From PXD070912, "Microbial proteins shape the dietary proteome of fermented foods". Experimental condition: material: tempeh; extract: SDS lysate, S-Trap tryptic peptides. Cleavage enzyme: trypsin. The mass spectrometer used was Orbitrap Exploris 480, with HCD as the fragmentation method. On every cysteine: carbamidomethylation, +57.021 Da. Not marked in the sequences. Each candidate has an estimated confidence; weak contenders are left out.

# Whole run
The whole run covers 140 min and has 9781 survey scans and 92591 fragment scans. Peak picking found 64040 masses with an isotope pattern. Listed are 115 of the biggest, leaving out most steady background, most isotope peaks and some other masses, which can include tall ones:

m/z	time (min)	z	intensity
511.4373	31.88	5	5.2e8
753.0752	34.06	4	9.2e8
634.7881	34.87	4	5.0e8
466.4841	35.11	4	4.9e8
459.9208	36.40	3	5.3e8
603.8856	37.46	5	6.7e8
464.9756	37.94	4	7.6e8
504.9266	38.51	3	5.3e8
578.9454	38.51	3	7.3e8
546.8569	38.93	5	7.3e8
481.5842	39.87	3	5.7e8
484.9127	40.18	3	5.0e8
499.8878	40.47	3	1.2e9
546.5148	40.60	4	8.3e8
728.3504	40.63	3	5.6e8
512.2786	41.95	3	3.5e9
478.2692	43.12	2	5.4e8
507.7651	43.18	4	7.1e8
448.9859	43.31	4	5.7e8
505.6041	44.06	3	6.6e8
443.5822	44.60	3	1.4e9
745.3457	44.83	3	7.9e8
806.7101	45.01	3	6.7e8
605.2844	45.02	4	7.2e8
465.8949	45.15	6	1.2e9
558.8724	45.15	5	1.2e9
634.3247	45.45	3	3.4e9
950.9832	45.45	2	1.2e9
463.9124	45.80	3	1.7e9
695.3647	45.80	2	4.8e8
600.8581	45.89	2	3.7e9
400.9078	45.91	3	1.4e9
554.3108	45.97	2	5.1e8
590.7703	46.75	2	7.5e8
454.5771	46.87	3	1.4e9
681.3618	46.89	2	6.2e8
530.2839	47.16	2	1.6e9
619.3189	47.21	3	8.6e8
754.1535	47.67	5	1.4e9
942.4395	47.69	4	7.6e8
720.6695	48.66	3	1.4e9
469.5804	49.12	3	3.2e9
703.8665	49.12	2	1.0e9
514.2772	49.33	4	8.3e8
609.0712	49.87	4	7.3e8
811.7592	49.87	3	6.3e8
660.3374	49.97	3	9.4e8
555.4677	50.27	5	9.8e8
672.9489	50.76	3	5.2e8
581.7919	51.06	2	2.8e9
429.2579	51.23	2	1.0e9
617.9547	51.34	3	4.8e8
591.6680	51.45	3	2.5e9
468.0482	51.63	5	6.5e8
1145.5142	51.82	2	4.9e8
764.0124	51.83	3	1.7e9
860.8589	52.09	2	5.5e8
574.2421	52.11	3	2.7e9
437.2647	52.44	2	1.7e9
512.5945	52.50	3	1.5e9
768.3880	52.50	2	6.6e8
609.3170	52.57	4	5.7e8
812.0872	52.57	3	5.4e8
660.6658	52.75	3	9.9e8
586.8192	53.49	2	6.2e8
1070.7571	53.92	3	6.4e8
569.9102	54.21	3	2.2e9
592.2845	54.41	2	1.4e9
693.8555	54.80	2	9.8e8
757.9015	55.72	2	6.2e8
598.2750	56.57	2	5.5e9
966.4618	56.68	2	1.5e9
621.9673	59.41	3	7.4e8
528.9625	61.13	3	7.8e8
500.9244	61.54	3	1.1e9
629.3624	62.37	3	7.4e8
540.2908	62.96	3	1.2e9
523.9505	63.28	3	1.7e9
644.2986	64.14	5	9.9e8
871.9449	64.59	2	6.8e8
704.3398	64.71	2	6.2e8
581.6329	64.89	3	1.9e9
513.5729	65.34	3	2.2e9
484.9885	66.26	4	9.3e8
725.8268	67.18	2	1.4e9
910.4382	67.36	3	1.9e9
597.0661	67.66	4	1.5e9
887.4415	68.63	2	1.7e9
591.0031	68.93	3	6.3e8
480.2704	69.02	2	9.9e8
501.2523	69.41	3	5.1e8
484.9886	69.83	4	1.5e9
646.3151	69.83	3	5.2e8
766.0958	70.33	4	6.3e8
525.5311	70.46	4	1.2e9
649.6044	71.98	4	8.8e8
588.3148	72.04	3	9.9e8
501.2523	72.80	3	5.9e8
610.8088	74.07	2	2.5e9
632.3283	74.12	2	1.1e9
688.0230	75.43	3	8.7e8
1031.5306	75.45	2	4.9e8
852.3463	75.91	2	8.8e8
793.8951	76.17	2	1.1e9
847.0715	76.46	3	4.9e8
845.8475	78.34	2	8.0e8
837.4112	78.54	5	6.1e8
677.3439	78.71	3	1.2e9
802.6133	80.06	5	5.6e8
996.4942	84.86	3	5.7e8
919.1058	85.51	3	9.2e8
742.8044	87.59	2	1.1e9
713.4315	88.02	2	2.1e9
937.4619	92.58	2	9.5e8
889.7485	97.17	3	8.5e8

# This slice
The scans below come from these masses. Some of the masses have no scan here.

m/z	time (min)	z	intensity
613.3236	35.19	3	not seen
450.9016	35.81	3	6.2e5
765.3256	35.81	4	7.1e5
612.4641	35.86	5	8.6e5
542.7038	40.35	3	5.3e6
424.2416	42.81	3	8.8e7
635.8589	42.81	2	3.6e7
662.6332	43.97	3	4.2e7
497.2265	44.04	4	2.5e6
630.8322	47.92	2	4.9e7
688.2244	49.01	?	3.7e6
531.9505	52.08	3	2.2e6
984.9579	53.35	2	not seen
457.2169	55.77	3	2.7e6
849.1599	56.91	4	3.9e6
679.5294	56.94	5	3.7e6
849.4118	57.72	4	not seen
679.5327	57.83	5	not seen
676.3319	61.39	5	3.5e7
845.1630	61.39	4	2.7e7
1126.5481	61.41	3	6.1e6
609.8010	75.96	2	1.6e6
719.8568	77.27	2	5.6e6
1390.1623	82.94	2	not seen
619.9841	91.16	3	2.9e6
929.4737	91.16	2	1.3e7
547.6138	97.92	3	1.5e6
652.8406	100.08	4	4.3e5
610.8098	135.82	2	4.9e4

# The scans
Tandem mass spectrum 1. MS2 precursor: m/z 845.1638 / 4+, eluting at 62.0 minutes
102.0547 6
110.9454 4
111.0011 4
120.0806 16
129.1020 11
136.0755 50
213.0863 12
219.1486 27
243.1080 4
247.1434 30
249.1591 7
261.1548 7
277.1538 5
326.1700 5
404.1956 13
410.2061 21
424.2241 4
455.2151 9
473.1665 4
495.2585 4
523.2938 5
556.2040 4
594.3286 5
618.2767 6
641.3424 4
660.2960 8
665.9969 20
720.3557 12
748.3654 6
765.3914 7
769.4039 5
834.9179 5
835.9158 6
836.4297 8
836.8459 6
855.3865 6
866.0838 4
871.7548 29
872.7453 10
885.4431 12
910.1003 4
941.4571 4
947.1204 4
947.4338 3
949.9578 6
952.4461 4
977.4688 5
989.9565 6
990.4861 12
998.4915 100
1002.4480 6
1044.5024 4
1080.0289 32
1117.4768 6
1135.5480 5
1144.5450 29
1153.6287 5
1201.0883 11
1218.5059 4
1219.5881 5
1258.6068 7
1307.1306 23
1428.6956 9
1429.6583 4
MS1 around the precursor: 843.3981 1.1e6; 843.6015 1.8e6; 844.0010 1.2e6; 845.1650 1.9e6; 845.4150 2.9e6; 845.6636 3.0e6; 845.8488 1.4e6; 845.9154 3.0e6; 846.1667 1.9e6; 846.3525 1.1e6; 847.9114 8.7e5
Interpretation: VFYLAGNPDIEYPETMQQQQQQKSHGGRK
Estimated probability: 99%
Fragment ions:
m/z 102.0547: imm(E)
m/z 120.0806: imm(F)
m/z 129.1020: y1-H2O
m/z 136.0755: imm(Y)
m/z 213.0863: int. PD
m/z 219.1486: a2
m/z 243.1080: int. AGN
m/z 247.1434: b2
m/z 249.1591: int. YL-CO
m/z 277.1538: int. YL
m/z 326.1700: int. PDI
m/z 410.2061: b3
m/z 424.2241: int. FYL
m/z 455.2151: int. PDIE
m/z 495.2585: int. FYLA
m/z 523.2938: b4
m/z 594.3286: b5
m/z 618.2767: int. PDIEY
m/z 641.3424: y6
m/z 665.9969: y17^3+
m/z 720.3557: y18^3+
m/z 748.3654: b7-NH3
m/z 765.3914: b7
m/z 769.4039: y13^2+
m/z 834.9179: y14^2+
m/z 871.7548: y22^3+
m/z 885.4431: y15^2+
m/z 941.4571: y16-NH3^2+
m/z 949.9578: y16^2+
m/z 952.4461: y25^3+
m/z 977.4688: b9
m/z 998.4915: y17^2+
m/z 1044.5024: y27^3+
m/z 1080.0289: y18^2+
m/z 1135.5480: y19-H2O^2+
m/z 1144.5450: y19^2+
m/z 1153.6287: y10
m/z 1201.0883: y20^2+
m/z 1219.5881: b11
m/z 1258.6068: y21^2+
m/z 1307.1306: y22^2+

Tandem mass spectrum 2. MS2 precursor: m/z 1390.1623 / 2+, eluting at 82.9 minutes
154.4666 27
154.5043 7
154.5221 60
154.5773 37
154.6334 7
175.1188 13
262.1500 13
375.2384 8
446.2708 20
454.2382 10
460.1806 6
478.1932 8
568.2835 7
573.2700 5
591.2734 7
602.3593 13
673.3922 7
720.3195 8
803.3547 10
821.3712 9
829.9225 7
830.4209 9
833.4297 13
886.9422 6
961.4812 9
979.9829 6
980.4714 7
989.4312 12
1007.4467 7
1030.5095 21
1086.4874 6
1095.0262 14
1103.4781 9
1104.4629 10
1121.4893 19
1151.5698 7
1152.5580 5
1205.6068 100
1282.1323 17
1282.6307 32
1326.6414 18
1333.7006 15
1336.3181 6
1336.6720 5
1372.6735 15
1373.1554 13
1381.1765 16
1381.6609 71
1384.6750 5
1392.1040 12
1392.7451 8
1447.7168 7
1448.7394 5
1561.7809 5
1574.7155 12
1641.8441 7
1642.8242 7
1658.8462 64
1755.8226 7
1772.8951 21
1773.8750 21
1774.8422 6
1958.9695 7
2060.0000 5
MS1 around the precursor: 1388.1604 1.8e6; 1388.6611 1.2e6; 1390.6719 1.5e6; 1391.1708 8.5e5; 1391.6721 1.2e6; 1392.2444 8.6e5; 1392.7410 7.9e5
Interpretation: SEGGFIETWNPNNKPFQCAGVALSR
Estimated probability: 99%
Fragment ions:
m/z 175.1188: y1
m/z 262.1500: y2
m/z 375.2384: y3
m/z 446.2708: y4
m/z 454.2382: int. PNNK
m/z 460.1806: b5-H2O
m/z 478.1932: b5
m/z 573.2700: b6-H2O
m/z 591.2734: b6
m/z 602.3593: y6
m/z 673.3922: y7
m/z 720.3195: b7
m/z 803.3547: b8-H2O
m/z 821.3712: b8
m/z 829.9225: y15^2+
m/z 830.4209: y15^2+ isotope
m/z 833.4297: y8
m/z 886.9422: y16^2+
m/z 961.4812: y9
m/z 979.9829: y17^2+
m/z 989.4312: b9-H2O
m/z 1007.4467: b9
m/z 1030.5095: y18^2+
m/z 1095.0262: y19^2+
m/z 1103.4781: b10-H2O
m/z 1104.4629: b10-NH3
m/z 1121.4893: b10
m/z 1151.5698: y20^2+
m/z 1205.6068: y11
m/z 1282.1323: y23^2+
m/z 1282.6307: y23^2+ isotope
m/z 1333.7006: y12
m/z 1381.1765: parent-H2O^2+
m/z 1381.6609: parent-NH3^2+
m/z 1561.7809: y14
m/z 1574.7155: b14
m/z 1658.8462: y15
m/z 1772.8951: y16
m/z 1958.9695: y17
m/z 2060.0000: y18

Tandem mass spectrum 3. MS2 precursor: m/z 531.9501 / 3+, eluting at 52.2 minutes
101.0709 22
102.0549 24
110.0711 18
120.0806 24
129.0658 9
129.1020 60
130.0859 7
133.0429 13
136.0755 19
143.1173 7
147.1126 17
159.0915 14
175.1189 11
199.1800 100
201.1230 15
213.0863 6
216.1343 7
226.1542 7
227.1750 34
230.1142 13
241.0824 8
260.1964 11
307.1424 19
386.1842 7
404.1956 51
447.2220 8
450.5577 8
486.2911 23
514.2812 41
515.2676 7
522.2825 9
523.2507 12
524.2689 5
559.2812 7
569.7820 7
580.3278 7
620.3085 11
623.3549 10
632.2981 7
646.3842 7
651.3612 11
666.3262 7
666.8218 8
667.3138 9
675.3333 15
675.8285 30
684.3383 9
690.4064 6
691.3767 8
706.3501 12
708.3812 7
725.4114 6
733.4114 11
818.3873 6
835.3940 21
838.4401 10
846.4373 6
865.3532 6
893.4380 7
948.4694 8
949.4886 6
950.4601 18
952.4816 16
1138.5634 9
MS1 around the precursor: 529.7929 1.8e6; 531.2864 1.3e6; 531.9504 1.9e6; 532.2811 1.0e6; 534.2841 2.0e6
Interpretation: LIQTWNSQHPELK
Estimated probability: 99%
Fragment ions:
m/z 101.0709: imm(Q)
m/z 102.0549: imm(E)
m/z 110.0711: imm(H)
m/z 129.1020: y1-H2O
m/z 130.0859: y1-NH3
m/z 147.1126: y1
m/z 159.0915: imm(W)
m/z 199.1800: a2
m/z 227.1750: b2
m/z 260.1964: y2
m/z 486.2911: y4
m/z 569.7820: y9^2+
m/z 620.3085: y10^2+
m/z 623.3549: y5
m/z 675.3333: y11-H2O^2+
m/z 675.8285: y11-NH3^2+
m/z 684.3383: y11^2+
m/z 838.4401: y7
m/z 952.4816: y8
m/z 1138.5634: y9

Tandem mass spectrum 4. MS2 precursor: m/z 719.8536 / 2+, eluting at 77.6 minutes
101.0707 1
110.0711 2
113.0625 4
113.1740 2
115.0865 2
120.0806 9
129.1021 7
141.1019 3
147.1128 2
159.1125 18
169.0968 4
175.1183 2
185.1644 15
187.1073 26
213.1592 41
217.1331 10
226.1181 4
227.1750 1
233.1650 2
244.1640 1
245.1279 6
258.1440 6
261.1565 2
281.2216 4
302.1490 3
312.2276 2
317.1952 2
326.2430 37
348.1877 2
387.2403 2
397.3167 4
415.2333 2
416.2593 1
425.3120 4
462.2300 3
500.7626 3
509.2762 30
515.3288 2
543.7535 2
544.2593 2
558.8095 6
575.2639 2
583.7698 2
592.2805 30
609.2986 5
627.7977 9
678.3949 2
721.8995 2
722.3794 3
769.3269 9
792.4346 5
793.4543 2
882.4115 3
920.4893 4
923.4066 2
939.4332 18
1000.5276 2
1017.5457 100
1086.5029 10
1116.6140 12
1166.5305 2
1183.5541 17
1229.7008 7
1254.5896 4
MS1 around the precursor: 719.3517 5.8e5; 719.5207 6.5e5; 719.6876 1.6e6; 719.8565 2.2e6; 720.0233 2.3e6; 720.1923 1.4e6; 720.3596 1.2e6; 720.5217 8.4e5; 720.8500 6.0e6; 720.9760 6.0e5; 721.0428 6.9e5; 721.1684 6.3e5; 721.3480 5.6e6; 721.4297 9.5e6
Interpretation: unassigned
A peptide near this m/z would explain some peaks: SVAPFGLCFNSNK (2+, m/z 720.85): y1 147.1128, b2 187.1073, b3 258.1440, y2 261.1565, y3 348.1877, y4 462.2300, y5 609.2986, y6 769.3269, y7 882.4115, y8 939.4332, y9 1086.5029, y10 1183.5541, y11 1254.5896

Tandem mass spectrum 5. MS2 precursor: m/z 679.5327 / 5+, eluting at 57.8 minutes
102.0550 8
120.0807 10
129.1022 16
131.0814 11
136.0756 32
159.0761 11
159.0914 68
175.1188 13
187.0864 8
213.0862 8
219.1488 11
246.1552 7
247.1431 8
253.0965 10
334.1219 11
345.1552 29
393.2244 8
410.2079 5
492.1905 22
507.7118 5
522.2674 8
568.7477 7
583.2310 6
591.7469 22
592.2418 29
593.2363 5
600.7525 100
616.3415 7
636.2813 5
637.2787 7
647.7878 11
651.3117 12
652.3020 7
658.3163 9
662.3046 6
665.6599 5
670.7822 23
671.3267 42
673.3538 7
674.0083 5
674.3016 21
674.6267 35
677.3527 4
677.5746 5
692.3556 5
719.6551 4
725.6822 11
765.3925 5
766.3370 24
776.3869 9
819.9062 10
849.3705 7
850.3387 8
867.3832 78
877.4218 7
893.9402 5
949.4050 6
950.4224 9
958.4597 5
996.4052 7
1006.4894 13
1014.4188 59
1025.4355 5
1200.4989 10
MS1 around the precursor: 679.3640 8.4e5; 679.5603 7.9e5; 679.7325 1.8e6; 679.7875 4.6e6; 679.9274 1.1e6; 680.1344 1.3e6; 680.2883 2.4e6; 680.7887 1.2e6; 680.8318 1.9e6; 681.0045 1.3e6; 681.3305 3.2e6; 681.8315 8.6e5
Relative to scan 1, this peptide measures about 16.00 Da heavier. Recurring here: scan 1's b2, b3 and b7. Moved by the same mass, divided by the ion's charge: scan 1's y17^2+ to 1006.4894, y17^3+ to 671.3267, y18^3+ to 725.6822.
Interpretation: VFYLAGNPDIEYPETM[Oxidation]QQQQQQKSHGGRK
Estimated probability: 60%
Other possibilities: none of these [40%]
Fragment ions:
m/z 102.0550: imm(E)
m/z 120.0807: imm(F)
m/z 129.1022: y1-H2O
m/z 136.0756: imm(Y)
m/z 219.1488: a2
m/z 247.1431: b2
m/z 410.2079: b3
m/z 671.3267: y17^3+
m/z 725.6822: y18^3+
m/z 765.3925: b7
m/z 1006.4894: y17^2+
Likely also present: SAWM[Oxidation]TDEEFAR (2+, m/z 679.79): b2 159.0761, y1 175.1188, y2 246.1552, b3 345.1552, y3 393.2244, b4 492.1905, y4 522.2674, b5 593.2363, y5 651.3117, y6 766.3370, y7 867.3832, y8 1014.4188, y9 1200.4989

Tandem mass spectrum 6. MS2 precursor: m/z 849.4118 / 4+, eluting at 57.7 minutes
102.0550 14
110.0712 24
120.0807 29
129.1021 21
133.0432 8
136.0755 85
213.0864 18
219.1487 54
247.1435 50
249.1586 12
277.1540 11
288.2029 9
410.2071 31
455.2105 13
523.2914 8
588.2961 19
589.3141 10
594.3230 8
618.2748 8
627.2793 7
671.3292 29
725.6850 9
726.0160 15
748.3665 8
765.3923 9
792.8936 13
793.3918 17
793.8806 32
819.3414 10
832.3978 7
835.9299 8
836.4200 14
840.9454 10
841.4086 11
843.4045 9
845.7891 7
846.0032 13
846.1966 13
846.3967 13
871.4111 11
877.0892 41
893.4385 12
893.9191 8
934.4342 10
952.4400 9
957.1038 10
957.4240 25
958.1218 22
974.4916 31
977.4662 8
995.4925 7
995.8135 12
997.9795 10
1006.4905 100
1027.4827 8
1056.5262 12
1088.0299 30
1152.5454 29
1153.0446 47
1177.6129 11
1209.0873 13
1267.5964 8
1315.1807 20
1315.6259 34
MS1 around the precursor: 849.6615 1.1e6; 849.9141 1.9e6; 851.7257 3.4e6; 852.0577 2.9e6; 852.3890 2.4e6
Interpretation: VFYLAGNPDIEYPETM[Oxidation]QQQQQQKSHGGRK via the M+1 peak
Estimated probability: 85%
Other possibilities: none of these [15%]
Fragment ions:
m/z 102.0550: imm(E)
m/z 110.0712: imm(H)
m/z 120.0807: imm(F)
m/z 129.1021: y1-H2O
m/z 136.0755: imm(Y)
m/z 213.0864: int. PD
m/z 219.1487: a2
m/z 247.1435: b2
m/z 249.1586: int. YL-CO
m/z 277.1540: int. YL
m/z 410.2071: b3
m/z 455.2105: int. PDIE
m/z 523.2914: b4
m/z 594.3230: b5
m/z 618.2748: int. PDIEY
m/z 671.3292: y17^3+
m/z 725.6850: y18^3+
m/z 726.0160: y18^3+ isotope
m/z 748.3665: b7-NH3
m/z 765.3923: b7
m/z 877.0892: y22^3+
m/z 893.4385: y15^2+
m/z 974.4916: y17-CH4SO^2+
m/z 977.4662: b9
m/z 995.4925: y26^3+
m/z 997.9795: y17-NH3^2+
m/z 1006.4905: y17^2+
m/z 1088.0299: y18^2+
m/z 1152.5454: y19^2+
m/z 1153.0446: y19^2+ isotope
m/z 1209.0873: y20^2+

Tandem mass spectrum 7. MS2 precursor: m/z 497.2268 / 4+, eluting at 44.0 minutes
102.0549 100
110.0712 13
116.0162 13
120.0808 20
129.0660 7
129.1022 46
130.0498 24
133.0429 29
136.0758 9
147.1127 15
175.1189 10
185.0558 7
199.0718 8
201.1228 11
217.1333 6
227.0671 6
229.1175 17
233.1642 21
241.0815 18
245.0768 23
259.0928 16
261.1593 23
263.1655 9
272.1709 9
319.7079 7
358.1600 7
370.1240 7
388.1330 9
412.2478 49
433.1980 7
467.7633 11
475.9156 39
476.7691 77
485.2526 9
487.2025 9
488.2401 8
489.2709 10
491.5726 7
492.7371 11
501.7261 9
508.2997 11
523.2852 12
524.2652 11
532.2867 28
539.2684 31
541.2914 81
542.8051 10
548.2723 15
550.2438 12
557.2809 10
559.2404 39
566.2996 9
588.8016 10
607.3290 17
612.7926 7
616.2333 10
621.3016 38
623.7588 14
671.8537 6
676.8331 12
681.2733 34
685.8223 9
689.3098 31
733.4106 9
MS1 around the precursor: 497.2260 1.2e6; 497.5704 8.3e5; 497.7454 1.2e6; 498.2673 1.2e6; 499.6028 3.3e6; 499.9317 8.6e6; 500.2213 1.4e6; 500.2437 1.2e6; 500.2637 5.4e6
Interpretation: VEEEEECEEGQIPRPR
Estimated probability: 99%
Fragment ions:
m/z 102.0549: imm(E)
m/z 133.0429: imm(C(cam))
m/z 175.1189: y1
m/z 201.1228: a2
m/z 229.1175: b2
m/z 263.1655: y4^2+
m/z 272.1709: y2
m/z 319.7079: y5^2+
m/z 358.1600: b3
m/z 370.1240: int. EEE-H2O
m/z 388.1330: int. EEE
m/z 412.2478: y7^2+
m/z 467.7633: y8-H2O^2+
m/z 476.7691: y8^2+
m/z 487.2025: b4
m/z 508.2997: y4-NH3
m/z 532.2867: y9-H2O^2+
m/z 541.2914: y9^2+
m/z 612.7926: y10-NH3^2+
m/z 621.3016: y10^2+
m/z 685.8223: y11^2+

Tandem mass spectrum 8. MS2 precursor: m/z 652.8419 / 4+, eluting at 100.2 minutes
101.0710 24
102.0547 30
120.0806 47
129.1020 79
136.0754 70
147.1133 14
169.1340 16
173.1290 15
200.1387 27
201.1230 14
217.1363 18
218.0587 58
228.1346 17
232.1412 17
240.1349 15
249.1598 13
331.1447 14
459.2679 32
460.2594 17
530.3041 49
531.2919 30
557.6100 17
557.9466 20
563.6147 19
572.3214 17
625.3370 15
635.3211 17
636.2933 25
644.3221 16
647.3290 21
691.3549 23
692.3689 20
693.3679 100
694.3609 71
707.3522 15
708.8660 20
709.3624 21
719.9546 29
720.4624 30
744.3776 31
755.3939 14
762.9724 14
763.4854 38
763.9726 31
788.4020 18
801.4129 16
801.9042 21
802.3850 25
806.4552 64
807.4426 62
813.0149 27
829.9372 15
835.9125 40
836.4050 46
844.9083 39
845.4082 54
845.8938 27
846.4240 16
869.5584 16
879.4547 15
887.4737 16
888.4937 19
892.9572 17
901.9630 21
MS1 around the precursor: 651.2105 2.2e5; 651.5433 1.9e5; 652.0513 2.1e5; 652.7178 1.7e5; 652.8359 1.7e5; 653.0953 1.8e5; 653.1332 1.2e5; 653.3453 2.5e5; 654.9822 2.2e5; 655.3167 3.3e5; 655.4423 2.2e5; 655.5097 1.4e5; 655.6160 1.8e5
Interpretation: KNAMFVPHYTLNANSIIYALNGR via the M+1 peak
Estimated probability: 90%
Fragment ions:
m/z 120.0806: imm(F)
m/z 136.0754: imm(Y)
m/z 232.1412: y2
m/z 459.2679: y4
m/z 530.3041: y5
m/z 563.6147: b15^3+
m/z 691.3549: b6
m/z 693.3679: y6
m/z 708.8660: b12^2+
m/z 709.3624: b12^2+ isotope
m/z 744.3776: b13^2+
m/z 788.4020: b7
m/z 801.4129: b14^2+
m/z 806.4552: y7
m/z 835.9125: b15-H2O^2+
m/z 836.4050: b15-NH3^2+
m/z 844.9083: b15^2+
m/z 845.4082: b15^2+ isotope
m/z 892.9572: b16-NH3^2+
m/z 901.9630: y16-NH3^2+

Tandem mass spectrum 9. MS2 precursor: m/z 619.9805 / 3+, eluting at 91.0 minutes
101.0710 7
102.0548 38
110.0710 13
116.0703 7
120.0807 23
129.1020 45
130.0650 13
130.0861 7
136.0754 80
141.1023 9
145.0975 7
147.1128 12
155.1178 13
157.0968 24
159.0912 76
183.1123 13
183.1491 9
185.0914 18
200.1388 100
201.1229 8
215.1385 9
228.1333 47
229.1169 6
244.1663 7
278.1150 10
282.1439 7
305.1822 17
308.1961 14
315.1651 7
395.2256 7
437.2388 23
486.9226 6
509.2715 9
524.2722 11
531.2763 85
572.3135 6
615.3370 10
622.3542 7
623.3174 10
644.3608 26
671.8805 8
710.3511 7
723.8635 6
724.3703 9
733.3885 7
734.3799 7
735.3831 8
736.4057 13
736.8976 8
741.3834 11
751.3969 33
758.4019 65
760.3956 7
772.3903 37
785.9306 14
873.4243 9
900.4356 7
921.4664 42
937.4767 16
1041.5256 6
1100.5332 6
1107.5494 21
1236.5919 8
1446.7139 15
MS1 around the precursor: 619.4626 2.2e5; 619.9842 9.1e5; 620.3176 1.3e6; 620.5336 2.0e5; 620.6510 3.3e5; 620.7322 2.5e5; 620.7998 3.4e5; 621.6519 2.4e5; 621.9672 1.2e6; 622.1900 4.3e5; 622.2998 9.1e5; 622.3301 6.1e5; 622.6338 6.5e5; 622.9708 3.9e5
Interpretation: NISPPLEWYNLPEGTK
Estimated probability: 90%
Fragment ions:
m/z 102.0548: imm(E)
m/z 116.0703: y2-NH3^2+
m/z 129.1020: y1-H2O
m/z 130.0861: y1-NH3
m/z 136.0754: imm(Y)
m/z 147.1128: y1
m/z 157.0968: int. SP-CO
m/z 159.0912: imm(W)
m/z 183.1123: int. IS-H2O
m/z 185.0914: int. SP
m/z 200.1388: a2
m/z 201.1229: int. IS
m/z 228.1333: b2
m/z 278.1150: int. YN
m/z 282.1439: int. SPP
m/z 305.1822: y3
m/z 308.1961: int. PPL
m/z 315.1651: b3
m/z 395.2256: int. ISPP
m/z 437.2388: int. PPLE
m/z 509.2715: b5
m/z 531.2763: y5
m/z 622.3542: b6
m/z 623.3174: int. PPLEW
m/z 644.3608: y6
m/z 723.8635: y12^2+
m/z 724.3703: y12^2+ isotope
m/z 733.3885: b7-H2O
m/z 741.3834: y7-NH3
m/z 751.3969: b7
m/z 758.4019: y7
m/z 772.3903: y13^2+
m/z 921.4664: y8
m/z 937.4767: b8
m/z 1100.5332: b9
m/z 1107.5494: y9
m/z 1236.5919: y10
m/z 1446.7139: y12

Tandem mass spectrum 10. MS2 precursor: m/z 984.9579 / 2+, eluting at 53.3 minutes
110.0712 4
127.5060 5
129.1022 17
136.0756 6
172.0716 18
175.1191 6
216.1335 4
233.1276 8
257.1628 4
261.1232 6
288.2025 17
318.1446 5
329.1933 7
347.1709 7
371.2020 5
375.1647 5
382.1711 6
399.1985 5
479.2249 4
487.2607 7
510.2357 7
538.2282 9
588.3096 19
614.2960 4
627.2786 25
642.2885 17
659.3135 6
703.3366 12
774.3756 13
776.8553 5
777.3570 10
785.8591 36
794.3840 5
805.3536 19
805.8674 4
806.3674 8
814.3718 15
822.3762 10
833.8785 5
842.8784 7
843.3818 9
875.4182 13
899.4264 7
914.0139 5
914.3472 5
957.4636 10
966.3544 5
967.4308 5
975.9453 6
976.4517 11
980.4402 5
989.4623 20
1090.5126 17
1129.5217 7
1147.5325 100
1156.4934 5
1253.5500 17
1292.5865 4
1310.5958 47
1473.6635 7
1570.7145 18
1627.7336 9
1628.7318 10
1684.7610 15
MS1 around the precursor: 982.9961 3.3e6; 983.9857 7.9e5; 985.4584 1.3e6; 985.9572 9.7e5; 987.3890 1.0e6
Interpretation: GNIGGPYYGTNTADTGTGPR
Estimated probability: 99%
Fragment ions:
m/z 136.0756: imm(Y)
m/z 172.0716: b2
m/z 175.1191: y1
m/z 233.1276: int. PY-CO
m/z 257.1628: a3
m/z 261.1232: int. PY
m/z 318.1446: int. GPY
m/z 329.1933: y3
m/z 371.2020: a5
m/z 375.1647: int. GGPY
m/z 382.1711: b5-NH3
m/z 399.1985: b5
m/z 479.2249: b6-NH3
m/z 487.2607: y5
m/z 588.3096: y6
m/z 642.2885: b7-NH3
m/z 659.3135: b7
m/z 703.3366: y7
m/z 774.3756: y8
m/z 776.8553: y15-H2O^2+
m/z 777.3570: y15-H2O^2+ isotope
m/z 785.8591: y15^2+
m/z 794.3840: a8
m/z 805.3536: b8-NH3
m/z 814.3718: y16^2+
m/z 822.3762: b8
m/z 833.8785: y17-H2O^2+
m/z 842.8784: y17^2+
m/z 843.3818: y17^2+ isotope
m/z 875.4182: y9
m/z 899.4264: y18^2+
m/z 975.9453: parent-H2O^2+
m/z 976.4517: parent-NH3^2+
m/z 980.4402: b10
m/z 989.4623: y10
m/z 1090.5126: y11
m/z 1129.5217: y12-H2O
m/z 1147.5325: y12
m/z 1292.5865: y13-H2O
m/z 1310.5958: y13
m/z 1473.6635: y14
m/z 1570.7145: y15
m/z 1627.7336: y16
m/z 1628.7318: y16 isotope
m/z 1684.7610: y17

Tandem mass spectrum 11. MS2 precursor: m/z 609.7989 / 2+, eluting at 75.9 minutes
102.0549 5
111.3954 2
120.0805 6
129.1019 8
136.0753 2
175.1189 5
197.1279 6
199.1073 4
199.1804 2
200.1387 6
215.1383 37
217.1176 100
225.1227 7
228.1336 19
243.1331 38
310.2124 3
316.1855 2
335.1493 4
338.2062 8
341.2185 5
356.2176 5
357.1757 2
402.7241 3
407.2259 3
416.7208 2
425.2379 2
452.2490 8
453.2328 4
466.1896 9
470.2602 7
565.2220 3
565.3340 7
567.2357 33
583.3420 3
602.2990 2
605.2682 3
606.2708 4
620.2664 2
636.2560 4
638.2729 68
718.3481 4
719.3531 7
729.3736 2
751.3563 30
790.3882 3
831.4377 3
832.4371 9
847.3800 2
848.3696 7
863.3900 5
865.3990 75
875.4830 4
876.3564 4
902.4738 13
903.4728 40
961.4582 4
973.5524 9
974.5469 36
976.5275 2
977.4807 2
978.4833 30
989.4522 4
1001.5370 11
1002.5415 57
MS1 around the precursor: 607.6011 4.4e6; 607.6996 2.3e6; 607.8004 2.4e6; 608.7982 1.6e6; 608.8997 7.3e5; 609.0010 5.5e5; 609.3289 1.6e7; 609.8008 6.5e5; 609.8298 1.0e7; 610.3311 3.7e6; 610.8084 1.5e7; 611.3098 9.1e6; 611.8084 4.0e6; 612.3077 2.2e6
Interpretation: ELINLAT[Dehydrated]M[Oxidation]CR
Estimated probability: 90%
Fragment ions:
m/z 102.0549: a1
m/z 175.1189: y1
m/z 215.1383: a2
m/z 225.1227: b2-H2O
m/z 243.1331: b2
m/z 335.1493: y2
m/z 338.2062: b3-H2O
m/z 356.2176: b3
m/z 452.2490: b4-H2O
m/z 453.2328: b4-NH3
m/z 470.2602: b4
m/z 565.2220: y4
m/z 565.3340: b5-H2O
m/z 583.3420: b5
m/z 636.2560: y5
m/z 863.3900: y7

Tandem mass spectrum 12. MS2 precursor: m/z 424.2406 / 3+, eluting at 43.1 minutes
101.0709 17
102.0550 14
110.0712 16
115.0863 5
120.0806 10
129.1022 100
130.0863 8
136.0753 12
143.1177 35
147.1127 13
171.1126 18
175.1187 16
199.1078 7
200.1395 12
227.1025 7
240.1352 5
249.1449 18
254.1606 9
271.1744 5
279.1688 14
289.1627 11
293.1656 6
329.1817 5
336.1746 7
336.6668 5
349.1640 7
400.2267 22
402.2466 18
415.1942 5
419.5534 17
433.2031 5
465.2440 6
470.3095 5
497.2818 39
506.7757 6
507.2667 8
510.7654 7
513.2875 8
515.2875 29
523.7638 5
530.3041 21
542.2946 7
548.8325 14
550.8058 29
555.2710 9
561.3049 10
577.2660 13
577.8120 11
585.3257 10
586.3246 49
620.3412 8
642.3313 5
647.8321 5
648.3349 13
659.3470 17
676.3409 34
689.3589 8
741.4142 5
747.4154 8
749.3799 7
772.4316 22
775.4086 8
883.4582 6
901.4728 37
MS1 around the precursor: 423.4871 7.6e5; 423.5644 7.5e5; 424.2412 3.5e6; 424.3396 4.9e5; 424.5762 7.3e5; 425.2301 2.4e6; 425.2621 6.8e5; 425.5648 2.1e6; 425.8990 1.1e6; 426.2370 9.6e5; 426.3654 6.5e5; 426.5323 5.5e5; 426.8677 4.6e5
Interpretation: VAAKELEQLNR
Estimated probability: 99%
Fragment ions:
m/z 101.0709: imm(Q)
m/z 102.0550: imm(E)
m/z 143.1177: a2
m/z 171.1126: b2
m/z 175.1187: y1
m/z 271.1744: int. AAK
m/z 289.1627: y2
m/z 329.1817: int. AKE
m/z 402.2466: y3
m/z 506.7757: y8-NH3^2+
m/z 515.2875: y8^2+
m/z 530.3041: y4
m/z 542.2946: y9-NH3^2+
m/z 550.8058: y9^2+
m/z 577.8120: y10-NH3^2+
m/z 586.3246: y10^2+
m/z 659.3470: y5
m/z 741.4142: b7
m/z 772.4316: y6
m/z 883.4582: y7-H2O
m/z 901.4728: y7

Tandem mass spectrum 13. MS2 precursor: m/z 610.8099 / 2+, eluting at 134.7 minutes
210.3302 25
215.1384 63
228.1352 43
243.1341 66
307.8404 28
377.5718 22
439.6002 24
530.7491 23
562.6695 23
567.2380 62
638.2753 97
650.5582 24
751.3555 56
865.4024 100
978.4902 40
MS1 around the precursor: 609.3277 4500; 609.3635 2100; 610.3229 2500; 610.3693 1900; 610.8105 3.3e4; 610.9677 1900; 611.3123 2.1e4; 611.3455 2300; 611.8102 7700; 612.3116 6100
Compared with scan 11, this peptide measures about 2.02 Da heavier. Recurring here: scan 11's b2. Shifted by that mass: that scan's y4 to 567.2380, y5 to 638.2753, y7 to 865.4024.
Interpretation: ELINLATMCR
Estimated probability: 99%
Fragment ions:
m/z 215.1384: a2
m/z 228.1352: int. IN
m/z 243.1341: b2
m/z 567.2380: y4
m/z 638.2753: y5
m/z 751.3555: y6
m/z 865.4024: y7
m/z 978.4902: y8

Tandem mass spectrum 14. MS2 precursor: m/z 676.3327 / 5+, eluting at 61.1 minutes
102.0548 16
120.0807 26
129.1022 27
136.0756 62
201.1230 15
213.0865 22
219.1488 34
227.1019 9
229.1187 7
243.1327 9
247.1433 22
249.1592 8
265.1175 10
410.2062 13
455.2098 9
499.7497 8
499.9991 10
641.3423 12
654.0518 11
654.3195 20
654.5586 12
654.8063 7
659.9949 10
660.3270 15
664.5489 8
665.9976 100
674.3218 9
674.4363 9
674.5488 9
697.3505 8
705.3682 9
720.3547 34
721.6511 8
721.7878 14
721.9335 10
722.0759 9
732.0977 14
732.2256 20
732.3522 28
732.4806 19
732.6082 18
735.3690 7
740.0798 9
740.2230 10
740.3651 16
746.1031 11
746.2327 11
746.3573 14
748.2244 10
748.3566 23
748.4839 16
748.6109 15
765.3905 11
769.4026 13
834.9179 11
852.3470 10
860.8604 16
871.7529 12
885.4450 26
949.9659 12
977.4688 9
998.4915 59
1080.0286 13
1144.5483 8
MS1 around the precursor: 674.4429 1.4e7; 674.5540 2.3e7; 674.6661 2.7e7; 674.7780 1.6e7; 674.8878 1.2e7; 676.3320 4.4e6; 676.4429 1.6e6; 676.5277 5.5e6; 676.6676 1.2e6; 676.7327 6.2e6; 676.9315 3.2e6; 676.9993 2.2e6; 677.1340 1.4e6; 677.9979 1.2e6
The same neutral mass as scan 1, at another charge. The peaks in common include that scan's y15^2+, y16^2+, y17^2+, y17^3+, y18^2+, y18^3+, y19^2+ and y22^3+.
Interpretation: VFYLAGNPDIEYPETMQQQQQQKSHGGRK
Estimated probability: 90%
Fragment ions:
m/z 102.0548: imm(E)
m/z 120.0807: imm(F)
m/z 129.1022: y1-H2O
m/z 136.0756: imm(Y)
m/z 201.1230: int. DI-CO
m/z 213.0865: int. PD
m/z 219.1488: a2
m/z 227.1019: int. PE
m/z 229.1187: int. DI
m/z 243.1327: int. IE
m/z 247.1433: b2
m/z 410.2062: b3
m/z 455.2098: int. PDIE
m/z 641.3423: y6
m/z 665.9976: y17^3+
m/z 705.3682: y12^2+
m/z 720.3547: y18^3+
m/z 748.3566: b7-NH3
m/z 765.3905: b7
m/z 769.4026: y13^2+
m/z 834.9179: y14^2+
m/z 871.7529: y22^3+
m/z 885.4450: y15^2+
m/z 949.9659: y16^2+
m/z 977.4688: b9
m/z 998.4915: y17^2+
m/z 1080.0286: y18^2+
m/z 1144.5483: y19^2+

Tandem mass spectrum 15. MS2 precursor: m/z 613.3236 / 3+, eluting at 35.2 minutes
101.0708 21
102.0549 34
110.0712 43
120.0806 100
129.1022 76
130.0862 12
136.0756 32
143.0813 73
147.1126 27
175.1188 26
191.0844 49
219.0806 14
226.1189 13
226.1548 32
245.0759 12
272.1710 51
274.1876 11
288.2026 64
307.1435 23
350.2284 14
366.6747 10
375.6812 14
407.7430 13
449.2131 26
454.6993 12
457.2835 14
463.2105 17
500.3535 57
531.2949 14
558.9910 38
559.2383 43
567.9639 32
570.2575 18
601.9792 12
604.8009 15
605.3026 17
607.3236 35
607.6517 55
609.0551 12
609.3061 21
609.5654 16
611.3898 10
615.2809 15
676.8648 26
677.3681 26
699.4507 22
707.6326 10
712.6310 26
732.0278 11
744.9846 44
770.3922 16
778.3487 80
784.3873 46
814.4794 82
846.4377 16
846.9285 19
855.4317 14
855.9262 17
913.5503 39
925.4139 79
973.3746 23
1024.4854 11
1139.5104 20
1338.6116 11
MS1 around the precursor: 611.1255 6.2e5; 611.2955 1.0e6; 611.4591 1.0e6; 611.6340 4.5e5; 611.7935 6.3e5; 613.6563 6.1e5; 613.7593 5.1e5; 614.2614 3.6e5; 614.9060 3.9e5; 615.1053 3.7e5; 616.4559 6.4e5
Interpretation: NQRESYFVDAQPKKK
Estimated probability: 99%
Fragment ions:
m/z 101.0708: imm(Q)
m/z 102.0549: imm(E)
m/z 120.0806: imm(F)
m/z 129.1022: y1-H2O
m/z 130.0862: y1-NH3
m/z 136.0756: imm(Y)
m/z 147.1126: y1
m/z 226.1189: int. QP
m/z 226.1548: int. PK
m/z 350.2284: y6^2+
m/z 407.7430: y7^2+
m/z 454.6993: b7-NH3^2+
m/z 457.2835: y8^2+
m/z 463.2105: b7^2+
m/z 500.3535: y4
m/z 570.2575: b9^2+
m/z 607.3236: parent-H2O^3+
m/z 607.6517: parent-NH3^3+
m/z 611.3898: y5-NH3
m/z 615.2809: b5
m/z 699.4507: y6
m/z 778.3487: b6
m/z 814.4794: y7
m/z 846.4377: b14^2+
m/z 913.5503: y8
m/z 925.4139: b7
m/z 1024.4854: b8
m/z 1139.5104: b9
m/z 1338.6116: b11

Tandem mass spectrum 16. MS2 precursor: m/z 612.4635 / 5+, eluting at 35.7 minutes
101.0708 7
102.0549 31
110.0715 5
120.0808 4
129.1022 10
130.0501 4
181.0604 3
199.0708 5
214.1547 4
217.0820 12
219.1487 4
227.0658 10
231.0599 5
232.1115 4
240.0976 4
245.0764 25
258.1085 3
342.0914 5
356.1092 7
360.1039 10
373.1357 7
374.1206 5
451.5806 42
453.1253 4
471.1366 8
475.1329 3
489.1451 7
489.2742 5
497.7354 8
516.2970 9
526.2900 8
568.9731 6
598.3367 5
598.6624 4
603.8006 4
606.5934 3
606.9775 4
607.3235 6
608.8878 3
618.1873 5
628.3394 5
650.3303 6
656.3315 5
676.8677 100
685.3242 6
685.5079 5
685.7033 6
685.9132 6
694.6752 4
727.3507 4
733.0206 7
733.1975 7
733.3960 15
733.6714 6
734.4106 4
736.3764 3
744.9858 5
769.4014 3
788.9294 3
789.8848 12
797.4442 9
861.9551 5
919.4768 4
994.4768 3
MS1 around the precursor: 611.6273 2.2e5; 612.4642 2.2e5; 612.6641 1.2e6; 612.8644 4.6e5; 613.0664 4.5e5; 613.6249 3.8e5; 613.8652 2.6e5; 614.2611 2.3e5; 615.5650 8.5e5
Interpretation: EDEDEDEDDEDEQIPSHPPRRPSHGK
Estimated probability: 99%
Fragment ions:
m/z 101.0708: imm(Q)
m/z 102.0549: a1
m/z 110.0715: imm(H)
m/z 129.1022: y1-H2O
m/z 217.0820: a2
m/z 227.0658: b2-H2O
m/z 231.0599: int. DD
m/z 240.0976: int. EQ-H2O
m/z 245.0764: b2
m/z 258.1085: int. EQ
m/z 342.0914: int. DED-H2O
m/z 356.1092: b3-H2O
m/z 360.1039: int. DED
m/z 373.1357: int. DEQ
m/z 374.1206: b3
m/z 451.5806: y12^3+
m/z 471.1366: b4-H2O
m/z 475.1329: int. DEDD
m/z 489.1451: b4
m/z 489.2742: y13^3+
m/z 516.2970: y9^2+
m/z 618.1873: b5
m/z 628.3394: y11^2+
m/z 656.3315: y17^3+
m/z 676.8677: y12^2+
m/z 694.6752: y18^3+
m/z 733.0206: y19^3+
m/z 788.9294: y14-NH3^2+
m/z 797.4442: y14^2+
m/z 861.9551: y15^2+
m/z 919.4768: y16^2+

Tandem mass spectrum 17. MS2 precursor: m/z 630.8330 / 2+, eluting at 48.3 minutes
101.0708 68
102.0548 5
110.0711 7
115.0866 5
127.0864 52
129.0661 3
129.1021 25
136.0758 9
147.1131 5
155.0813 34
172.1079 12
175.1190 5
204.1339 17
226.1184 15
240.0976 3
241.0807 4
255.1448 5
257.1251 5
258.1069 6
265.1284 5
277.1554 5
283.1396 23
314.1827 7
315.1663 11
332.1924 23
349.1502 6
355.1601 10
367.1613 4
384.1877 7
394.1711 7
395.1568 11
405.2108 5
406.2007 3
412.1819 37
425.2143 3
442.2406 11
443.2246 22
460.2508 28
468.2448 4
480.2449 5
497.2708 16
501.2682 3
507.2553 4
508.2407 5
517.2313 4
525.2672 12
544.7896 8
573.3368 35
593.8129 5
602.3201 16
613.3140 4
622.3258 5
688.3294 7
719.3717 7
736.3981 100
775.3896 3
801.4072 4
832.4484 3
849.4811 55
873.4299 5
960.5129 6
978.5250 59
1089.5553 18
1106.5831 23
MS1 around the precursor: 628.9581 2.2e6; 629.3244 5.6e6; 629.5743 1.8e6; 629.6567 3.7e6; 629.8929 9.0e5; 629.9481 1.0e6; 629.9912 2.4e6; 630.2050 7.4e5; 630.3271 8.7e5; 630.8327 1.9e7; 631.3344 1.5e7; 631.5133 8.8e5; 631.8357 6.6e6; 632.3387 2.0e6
Interpretation: TADMIAVVQQGK
Estimated probability: 85%
Other possibilities: none of these [15%]
Fragment ions:
m/z 101.0708: imm(Q)
m/z 129.1021: y1-H2O
m/z 147.1131: y1
m/z 155.0813: b2-H2O
m/z 204.1339: y2
m/z 314.1827: y3-H2O
m/z 315.1663: y3-NH3
m/z 332.1924: y3
m/z 442.2406: y4-H2O
m/z 443.2246: y4-NH3
m/z 460.2508: y4
m/z 544.7896: y10^2+
m/z 622.3258: parent-NH3^2+
m/z 801.4072: b8

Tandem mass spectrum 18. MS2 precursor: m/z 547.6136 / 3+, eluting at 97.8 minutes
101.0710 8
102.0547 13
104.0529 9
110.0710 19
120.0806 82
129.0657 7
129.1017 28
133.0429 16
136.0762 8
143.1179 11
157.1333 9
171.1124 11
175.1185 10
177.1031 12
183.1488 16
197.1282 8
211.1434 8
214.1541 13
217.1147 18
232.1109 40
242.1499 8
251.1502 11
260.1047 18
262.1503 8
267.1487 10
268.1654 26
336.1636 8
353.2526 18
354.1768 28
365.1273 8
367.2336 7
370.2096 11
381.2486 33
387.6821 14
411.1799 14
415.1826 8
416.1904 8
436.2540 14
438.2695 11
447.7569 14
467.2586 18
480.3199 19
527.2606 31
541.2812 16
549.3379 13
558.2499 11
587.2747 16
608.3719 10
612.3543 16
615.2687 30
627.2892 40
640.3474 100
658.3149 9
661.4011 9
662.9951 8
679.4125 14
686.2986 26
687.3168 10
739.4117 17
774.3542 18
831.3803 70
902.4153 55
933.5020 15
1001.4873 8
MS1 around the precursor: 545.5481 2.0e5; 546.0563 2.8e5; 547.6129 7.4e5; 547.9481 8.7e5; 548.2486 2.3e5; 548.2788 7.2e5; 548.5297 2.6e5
Interpretation: CVPIGLVAGFCIHPT
Estimated probability: 99%
Fragment ions:
m/z 101.0710: int. AG-CO
m/z 102.0547: y1-H2O
m/z 110.0710: imm(H)
m/z 120.0806: imm(F)
m/z 129.0657: int. AG
m/z 133.0429: a1
m/z 143.1179: int. IG-CO
m/z 171.1124: int. IG
m/z 183.1488: int. PI-CO
m/z 197.1282: int. VP
m/z 211.1434: int. PI
m/z 217.1147: y2
m/z 232.1109: a2
m/z 251.1502: int. IH
m/z 260.1047: b2
m/z 268.1654: int. PIG
m/z 336.1636: y3-H2O
m/z 354.1768: y3
m/z 365.1273: int. GFC
m/z 367.2336: int. VPIG
m/z 381.2486: int. PIGL
m/z 387.6821: y6^2+
m/z 411.1799: int. CIH
m/z 416.1904: y7^2+
m/z 467.2586: y4
m/z 527.2606: b5
m/z 558.2499: int. FCIH
m/z 612.3543: a6
m/z 627.2892: y5
m/z 640.3474: b6
m/z 739.4117: b7
m/z 774.3542: y6
m/z 831.3803: y7
m/z 902.4153: y8
m/z 1001.4873: y9

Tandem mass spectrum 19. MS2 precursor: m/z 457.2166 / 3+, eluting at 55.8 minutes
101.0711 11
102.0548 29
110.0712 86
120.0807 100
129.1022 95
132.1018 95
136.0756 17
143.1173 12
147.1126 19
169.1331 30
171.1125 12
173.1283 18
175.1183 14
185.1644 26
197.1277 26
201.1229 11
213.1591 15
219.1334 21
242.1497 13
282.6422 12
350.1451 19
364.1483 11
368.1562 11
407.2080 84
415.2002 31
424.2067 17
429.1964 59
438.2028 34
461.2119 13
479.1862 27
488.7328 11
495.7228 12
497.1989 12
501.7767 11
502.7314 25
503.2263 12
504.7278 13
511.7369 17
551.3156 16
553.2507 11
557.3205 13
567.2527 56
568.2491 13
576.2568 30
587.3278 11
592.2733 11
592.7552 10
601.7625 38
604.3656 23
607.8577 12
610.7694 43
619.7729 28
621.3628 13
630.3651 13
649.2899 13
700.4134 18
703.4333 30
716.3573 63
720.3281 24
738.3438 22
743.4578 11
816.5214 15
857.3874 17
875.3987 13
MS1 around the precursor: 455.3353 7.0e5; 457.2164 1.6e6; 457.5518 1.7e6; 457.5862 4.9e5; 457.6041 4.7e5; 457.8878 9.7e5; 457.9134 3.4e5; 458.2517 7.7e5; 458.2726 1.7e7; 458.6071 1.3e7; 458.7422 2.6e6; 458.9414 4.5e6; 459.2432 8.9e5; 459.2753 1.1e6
Interpretation: ETHELGAHFESL
Estimated probability: 99%
Fragment ions:
m/z 102.0548: a1
m/z 110.0712: imm(H)
m/z 120.0807: imm(F)
m/z 132.1018: y1
m/z 143.1173: int. LG-CO
m/z 171.1125: int. LG
m/z 201.1229: y2-H2O
m/z 219.1334: y2
m/z 242.1497: int. LGA
m/z 350.1451: b3-H2O
m/z 364.1483: int. FES
m/z 368.1562: b3
m/z 429.1964: b8-H2O^2+
m/z 438.2028: b8^2+
m/z 479.1862: b4-H2O
m/z 497.1989: b4
m/z 502.7314: b9-H2O^2+
m/z 511.7369: b9^2+
m/z 567.2527: b10-H2O^2+
m/z 576.2568: b10^2+
m/z 592.2733: b5-H2O
m/z 610.7694: b11-H2O^2+
m/z 619.7729: b11^2+
m/z 649.2899: b6-H2O
m/z 720.3281: b7-H2O
m/z 738.3438: b7
m/z 857.3874: b8-H2O
m/z 875.3987: b8

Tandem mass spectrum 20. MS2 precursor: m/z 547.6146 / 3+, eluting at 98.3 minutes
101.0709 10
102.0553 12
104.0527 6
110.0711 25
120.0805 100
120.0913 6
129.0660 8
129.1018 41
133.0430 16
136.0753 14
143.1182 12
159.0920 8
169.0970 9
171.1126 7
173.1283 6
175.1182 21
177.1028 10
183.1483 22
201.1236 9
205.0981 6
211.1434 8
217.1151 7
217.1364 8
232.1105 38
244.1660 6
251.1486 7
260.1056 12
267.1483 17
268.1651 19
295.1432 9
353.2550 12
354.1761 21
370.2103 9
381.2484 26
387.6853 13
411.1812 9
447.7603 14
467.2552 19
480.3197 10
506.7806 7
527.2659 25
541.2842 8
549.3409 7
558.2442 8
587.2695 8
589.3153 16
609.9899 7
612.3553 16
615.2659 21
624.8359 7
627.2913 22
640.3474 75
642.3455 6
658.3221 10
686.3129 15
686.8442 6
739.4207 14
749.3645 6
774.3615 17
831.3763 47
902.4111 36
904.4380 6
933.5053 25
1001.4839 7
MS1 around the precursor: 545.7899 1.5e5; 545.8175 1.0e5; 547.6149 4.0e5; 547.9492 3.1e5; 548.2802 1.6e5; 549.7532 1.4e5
The same precursor as scan 18 and at about the same time. Shared peaks include scan 18's y3, y4, y5, y6, y6^2+, y7, y8 and y9.
Interpretation: CVPIGLVAGFCIHPT
Estimated probability: 99%
Fragment ions:
m/z 101.0709: int. AG-CO
m/z 102.0553: y1-H2O
m/z 110.0711: imm(H)
m/z 120.0805: imm(F)
m/z 129.0660: int. AG
m/z 133.0430: a1
m/z 143.1182: int. IG-CO
m/z 171.1126: int. IG
m/z 177.1028: int. GF-CO
m/z 183.1483: int. PI-CO
m/z 205.0981: int. GF
m/z 211.1434: int. PI
m/z 217.1151: y2
m/z 232.1105: a2
m/z 251.1486: int. IH
m/z 260.1056: b2
m/z 268.1651: int. PIG
m/z 354.1761: y3
m/z 381.2484: int. PIGL
m/z 387.6853: y6^2+
m/z 411.1812: int. CIH
m/z 467.2552: y4
m/z 480.3197: int. PIGLV
m/z 527.2659: b5
m/z 558.2442: int. FCIH
m/z 612.3553: a6
m/z 627.2913: y5
m/z 640.3474: b6
m/z 739.4207: b7
m/z 774.3615: y6
m/z 831.3763: y7
m/z 902.4111: y8
m/z 1001.4839: y9

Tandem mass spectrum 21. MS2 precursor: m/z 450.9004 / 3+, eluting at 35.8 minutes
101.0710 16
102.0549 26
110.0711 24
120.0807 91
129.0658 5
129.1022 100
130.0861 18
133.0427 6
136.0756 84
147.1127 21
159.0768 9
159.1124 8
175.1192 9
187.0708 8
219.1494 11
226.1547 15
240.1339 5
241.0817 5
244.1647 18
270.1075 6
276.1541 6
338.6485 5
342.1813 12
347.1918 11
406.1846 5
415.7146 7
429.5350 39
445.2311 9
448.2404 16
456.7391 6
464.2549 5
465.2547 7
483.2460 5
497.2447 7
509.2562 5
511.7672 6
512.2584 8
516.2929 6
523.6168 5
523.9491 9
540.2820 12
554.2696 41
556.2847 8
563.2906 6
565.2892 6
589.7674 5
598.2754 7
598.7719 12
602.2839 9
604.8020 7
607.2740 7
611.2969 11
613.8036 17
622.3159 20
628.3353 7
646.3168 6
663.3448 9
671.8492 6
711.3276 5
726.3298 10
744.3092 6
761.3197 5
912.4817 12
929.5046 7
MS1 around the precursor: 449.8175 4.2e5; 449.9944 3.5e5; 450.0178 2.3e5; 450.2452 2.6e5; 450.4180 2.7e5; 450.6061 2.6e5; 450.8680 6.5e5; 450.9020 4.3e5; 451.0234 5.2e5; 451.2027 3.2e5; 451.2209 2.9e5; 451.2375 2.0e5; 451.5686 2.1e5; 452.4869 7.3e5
Interpretation: RPSRADFYNPK
Estimated probability: 99%
Fragment ions:
m/z 120.0807: imm(F)
m/z 129.1022: y1-H2O
m/z 130.0861: y1-NH3
m/z 136.0756: imm(Y)
m/z 147.1127: y1
m/z 226.1547: y2-H2O
m/z 244.1647: y2
m/z 276.1541: b5-NH3^2+
m/z 342.1813: b6^2+
m/z 415.7146: b7^2+
m/z 445.2311: parent-NH3^3+
m/z 497.2447: b8^2+
m/z 554.2696: b9^2+

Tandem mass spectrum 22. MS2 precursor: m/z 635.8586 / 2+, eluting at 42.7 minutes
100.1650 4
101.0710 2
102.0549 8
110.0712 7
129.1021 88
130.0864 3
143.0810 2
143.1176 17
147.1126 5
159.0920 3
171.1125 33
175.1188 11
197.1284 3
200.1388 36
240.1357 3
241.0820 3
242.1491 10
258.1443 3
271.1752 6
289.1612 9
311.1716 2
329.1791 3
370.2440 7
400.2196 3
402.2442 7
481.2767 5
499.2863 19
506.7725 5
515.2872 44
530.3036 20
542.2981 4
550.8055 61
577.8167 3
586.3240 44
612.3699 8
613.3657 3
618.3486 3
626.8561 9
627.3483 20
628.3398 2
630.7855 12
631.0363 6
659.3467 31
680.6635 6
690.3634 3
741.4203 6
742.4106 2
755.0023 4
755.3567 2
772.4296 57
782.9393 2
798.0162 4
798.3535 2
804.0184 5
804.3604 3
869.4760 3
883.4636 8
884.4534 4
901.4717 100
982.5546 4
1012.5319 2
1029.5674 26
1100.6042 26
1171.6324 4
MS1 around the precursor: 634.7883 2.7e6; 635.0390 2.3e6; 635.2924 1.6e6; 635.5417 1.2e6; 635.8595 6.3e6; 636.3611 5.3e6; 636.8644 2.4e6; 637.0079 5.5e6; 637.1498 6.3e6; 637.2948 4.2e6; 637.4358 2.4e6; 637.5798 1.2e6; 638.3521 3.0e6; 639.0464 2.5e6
The same neutral mass as scan 12, in a different charge state and at about the same time. The peaks in common include that scan's y3, y4, y5, y6, y7, y8^2+, y9^2+ and y10^2+.
Interpretation: VAAKELEQLNR
Estimated probability: 99%
Fragment ions:
m/z 101.0710: imm(Q)
m/z 102.0549: imm(E)
m/z 143.0810: int. AA
m/z 143.1176: a2
m/z 171.1125: b2
m/z 175.1188: y1
m/z 200.1388: int. AK
m/z 240.1357: int. KE-H2O
m/z 242.1491: b3
m/z 258.1443: int. KE
m/z 271.1752: int. AAK
m/z 289.1612: y2
m/z 311.1716: int. AKE-H2O
m/z 329.1791: int. AKE
m/z 370.2440: b4
m/z 400.2196: int. AAKE
m/z 402.2442: y3
m/z 481.2767: b5-H2O
m/z 499.2863: b5
m/z 506.7725: y8-NH3^2+
m/z 515.2872: y8^2+
m/z 530.3036: y4
m/z 550.8055: y9^2+
m/z 577.8167: y10-NH3^2+
m/z 586.3240: y10^2+
m/z 612.3699: b6
m/z 626.8561: parent-H2O^2+
m/z 627.3483: parent-NH3^2+
m/z 659.3467: y5
m/z 772.4296: y6
m/z 869.4760: b8
m/z 883.4636: y7-H2O
m/z 884.4534: y7-NH3
m/z 901.4717: y7
m/z 982.5546: b9
m/z 1012.5319: y8-NH3
m/z 1029.5674: y8
m/z 1100.6042: y9
m/z 1171.6324: y10

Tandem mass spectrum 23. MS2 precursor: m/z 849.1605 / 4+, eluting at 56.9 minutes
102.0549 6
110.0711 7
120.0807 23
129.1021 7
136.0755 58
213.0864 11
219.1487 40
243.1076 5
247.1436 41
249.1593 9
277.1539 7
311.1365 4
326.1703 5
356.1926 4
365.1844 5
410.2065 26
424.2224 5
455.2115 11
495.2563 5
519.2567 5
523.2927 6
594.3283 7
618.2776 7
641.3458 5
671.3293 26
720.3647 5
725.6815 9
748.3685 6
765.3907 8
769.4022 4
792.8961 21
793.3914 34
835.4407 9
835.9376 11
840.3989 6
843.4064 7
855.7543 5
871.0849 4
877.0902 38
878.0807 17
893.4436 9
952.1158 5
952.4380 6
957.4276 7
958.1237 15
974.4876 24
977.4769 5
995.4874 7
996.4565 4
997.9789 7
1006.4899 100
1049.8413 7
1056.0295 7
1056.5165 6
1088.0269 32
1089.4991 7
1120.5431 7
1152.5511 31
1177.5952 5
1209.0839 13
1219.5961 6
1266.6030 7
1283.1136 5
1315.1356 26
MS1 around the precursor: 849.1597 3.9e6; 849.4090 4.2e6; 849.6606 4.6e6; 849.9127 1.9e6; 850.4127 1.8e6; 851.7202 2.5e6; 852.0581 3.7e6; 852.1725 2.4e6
Relative to scan 14, the neutral mass is about 15.99 Da heavier. Shared peaks include scan 14's b2, b3, b7, b9, y6 and y13^2+. Moved by the same mass, divided by the ion's charge: scan 14's y15^2+ to 893.4436, y17^2+ to 1006.4899, y17^3+ to 671.3293, y18^2+ to 1088.0269, y18^3+ to 725.6815.
Interpretation: VFYLAGNPDIEYPETM[Oxidation]QQQQQQKSHGGRK
Estimated probability: 90%
Fragment ions:
m/z 102.0549: imm(E)
m/z 110.0711: imm(H)
m/z 120.0807: imm(F)
m/z 129.1021: y1-H2O
m/z 136.0755: imm(Y)
m/z 213.0864: int. PD
m/z 219.1487: a2
m/z 243.1076: int. AGN
m/z 247.1436: b2
m/z 249.1593: int. YL-CO
m/z 277.1539: int. YL
m/z 326.1703: int. PDI
m/z 356.1926: int. LAGN
m/z 410.2065: b3
m/z 424.2224: int. FYL
m/z 455.2115: int. PDIE
m/z 523.2927: b4
m/z 594.3283: b5
m/z 618.2776: int. PDIEY
m/z 641.3458: y6
m/z 671.3293: y17^3+
m/z 725.6815: y18^3+
m/z 748.3685: b7-NH3
m/z 765.3907: b7
m/z 769.4022: y13^2+
m/z 877.0902: y22^3+
m/z 893.4436: y15^2+
m/z 974.4876: y17-CH4SO^2+
m/z 977.4769: b9
m/z 995.4874: y26^3+
m/z 997.9789: y17-NH3^2+
m/z 1006.4899: y17^2+
m/z 1049.8413: y27^3+
m/z 1056.0295: y18-CH4SO^2+
m/z 1088.0269: y18^2+
m/z 1120.5431: y19-CH4SO^2+
m/z 1152.5511: y19^2+
m/z 1209.0839: y20^2+
m/z 1219.5961: b11
m/z 1266.6030: y21^2+
m/z 1315.1356: y22^2+

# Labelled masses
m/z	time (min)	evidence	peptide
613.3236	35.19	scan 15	NQRESYFVDAQPKKK
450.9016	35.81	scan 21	RPSRADFYNPK
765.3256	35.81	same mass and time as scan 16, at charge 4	EDEDEDEDDEDEQIPSHPPRRPSHGK
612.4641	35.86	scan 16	EDEDEDEDDEDEQIPSHPPRRPSHGK
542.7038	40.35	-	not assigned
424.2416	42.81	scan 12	VAAKELEQLNR
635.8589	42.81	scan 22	VAAKELEQLNR
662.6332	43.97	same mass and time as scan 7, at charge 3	VEEEEECEEGQIPRPR
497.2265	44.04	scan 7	VEEEEECEEGQIPRPR
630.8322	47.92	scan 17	TADMIAVVQQGK
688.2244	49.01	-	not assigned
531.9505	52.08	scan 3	LIQTWNSQHPELK
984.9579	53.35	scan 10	GNIGGPYYGTNTADTGTGPR
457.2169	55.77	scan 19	ETHELGAHFESL
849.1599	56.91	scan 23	VFYLAGNPDIEYPETM[Oxidation]QQQQQQKSHGGRK
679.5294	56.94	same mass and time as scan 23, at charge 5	VFYLAGNPDIEYPETM[Oxidation]QQQQQQKSHGGRK
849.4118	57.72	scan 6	VFYLAGNPDIEYPETM[Oxidation]QQQQQQKSHGGRK via the M+1 peak
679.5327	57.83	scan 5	VFYLAGNPDIEYPETM[Oxidation]QQQQQQKSHGGRK (uncertain)
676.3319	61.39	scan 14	VFYLAGNPDIEYPETMQQQQQQKSHGGRK
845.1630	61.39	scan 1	VFYLAGNPDIEYPETMQQQQQQKSHGGRK
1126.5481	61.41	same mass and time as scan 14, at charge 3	VFYLAGNPDIEYPETMQQQQQQKSHGGRK
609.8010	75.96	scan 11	ELINLAT[Dehydrated]M[Oxidation]CR
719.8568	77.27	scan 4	not assigned
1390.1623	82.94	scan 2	SEGGFIETWNPNNKPFQCAGVALSR
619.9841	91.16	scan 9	NISPPLEWYNLPEGTK
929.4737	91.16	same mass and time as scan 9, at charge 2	NISPPLEWYNLPEGTK
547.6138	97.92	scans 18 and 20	CVPIGLVAGFCIHPT
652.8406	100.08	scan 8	KNAMFVPHYTLNANSIIYALNGR via the M+1 peak
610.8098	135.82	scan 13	ELINLATMCR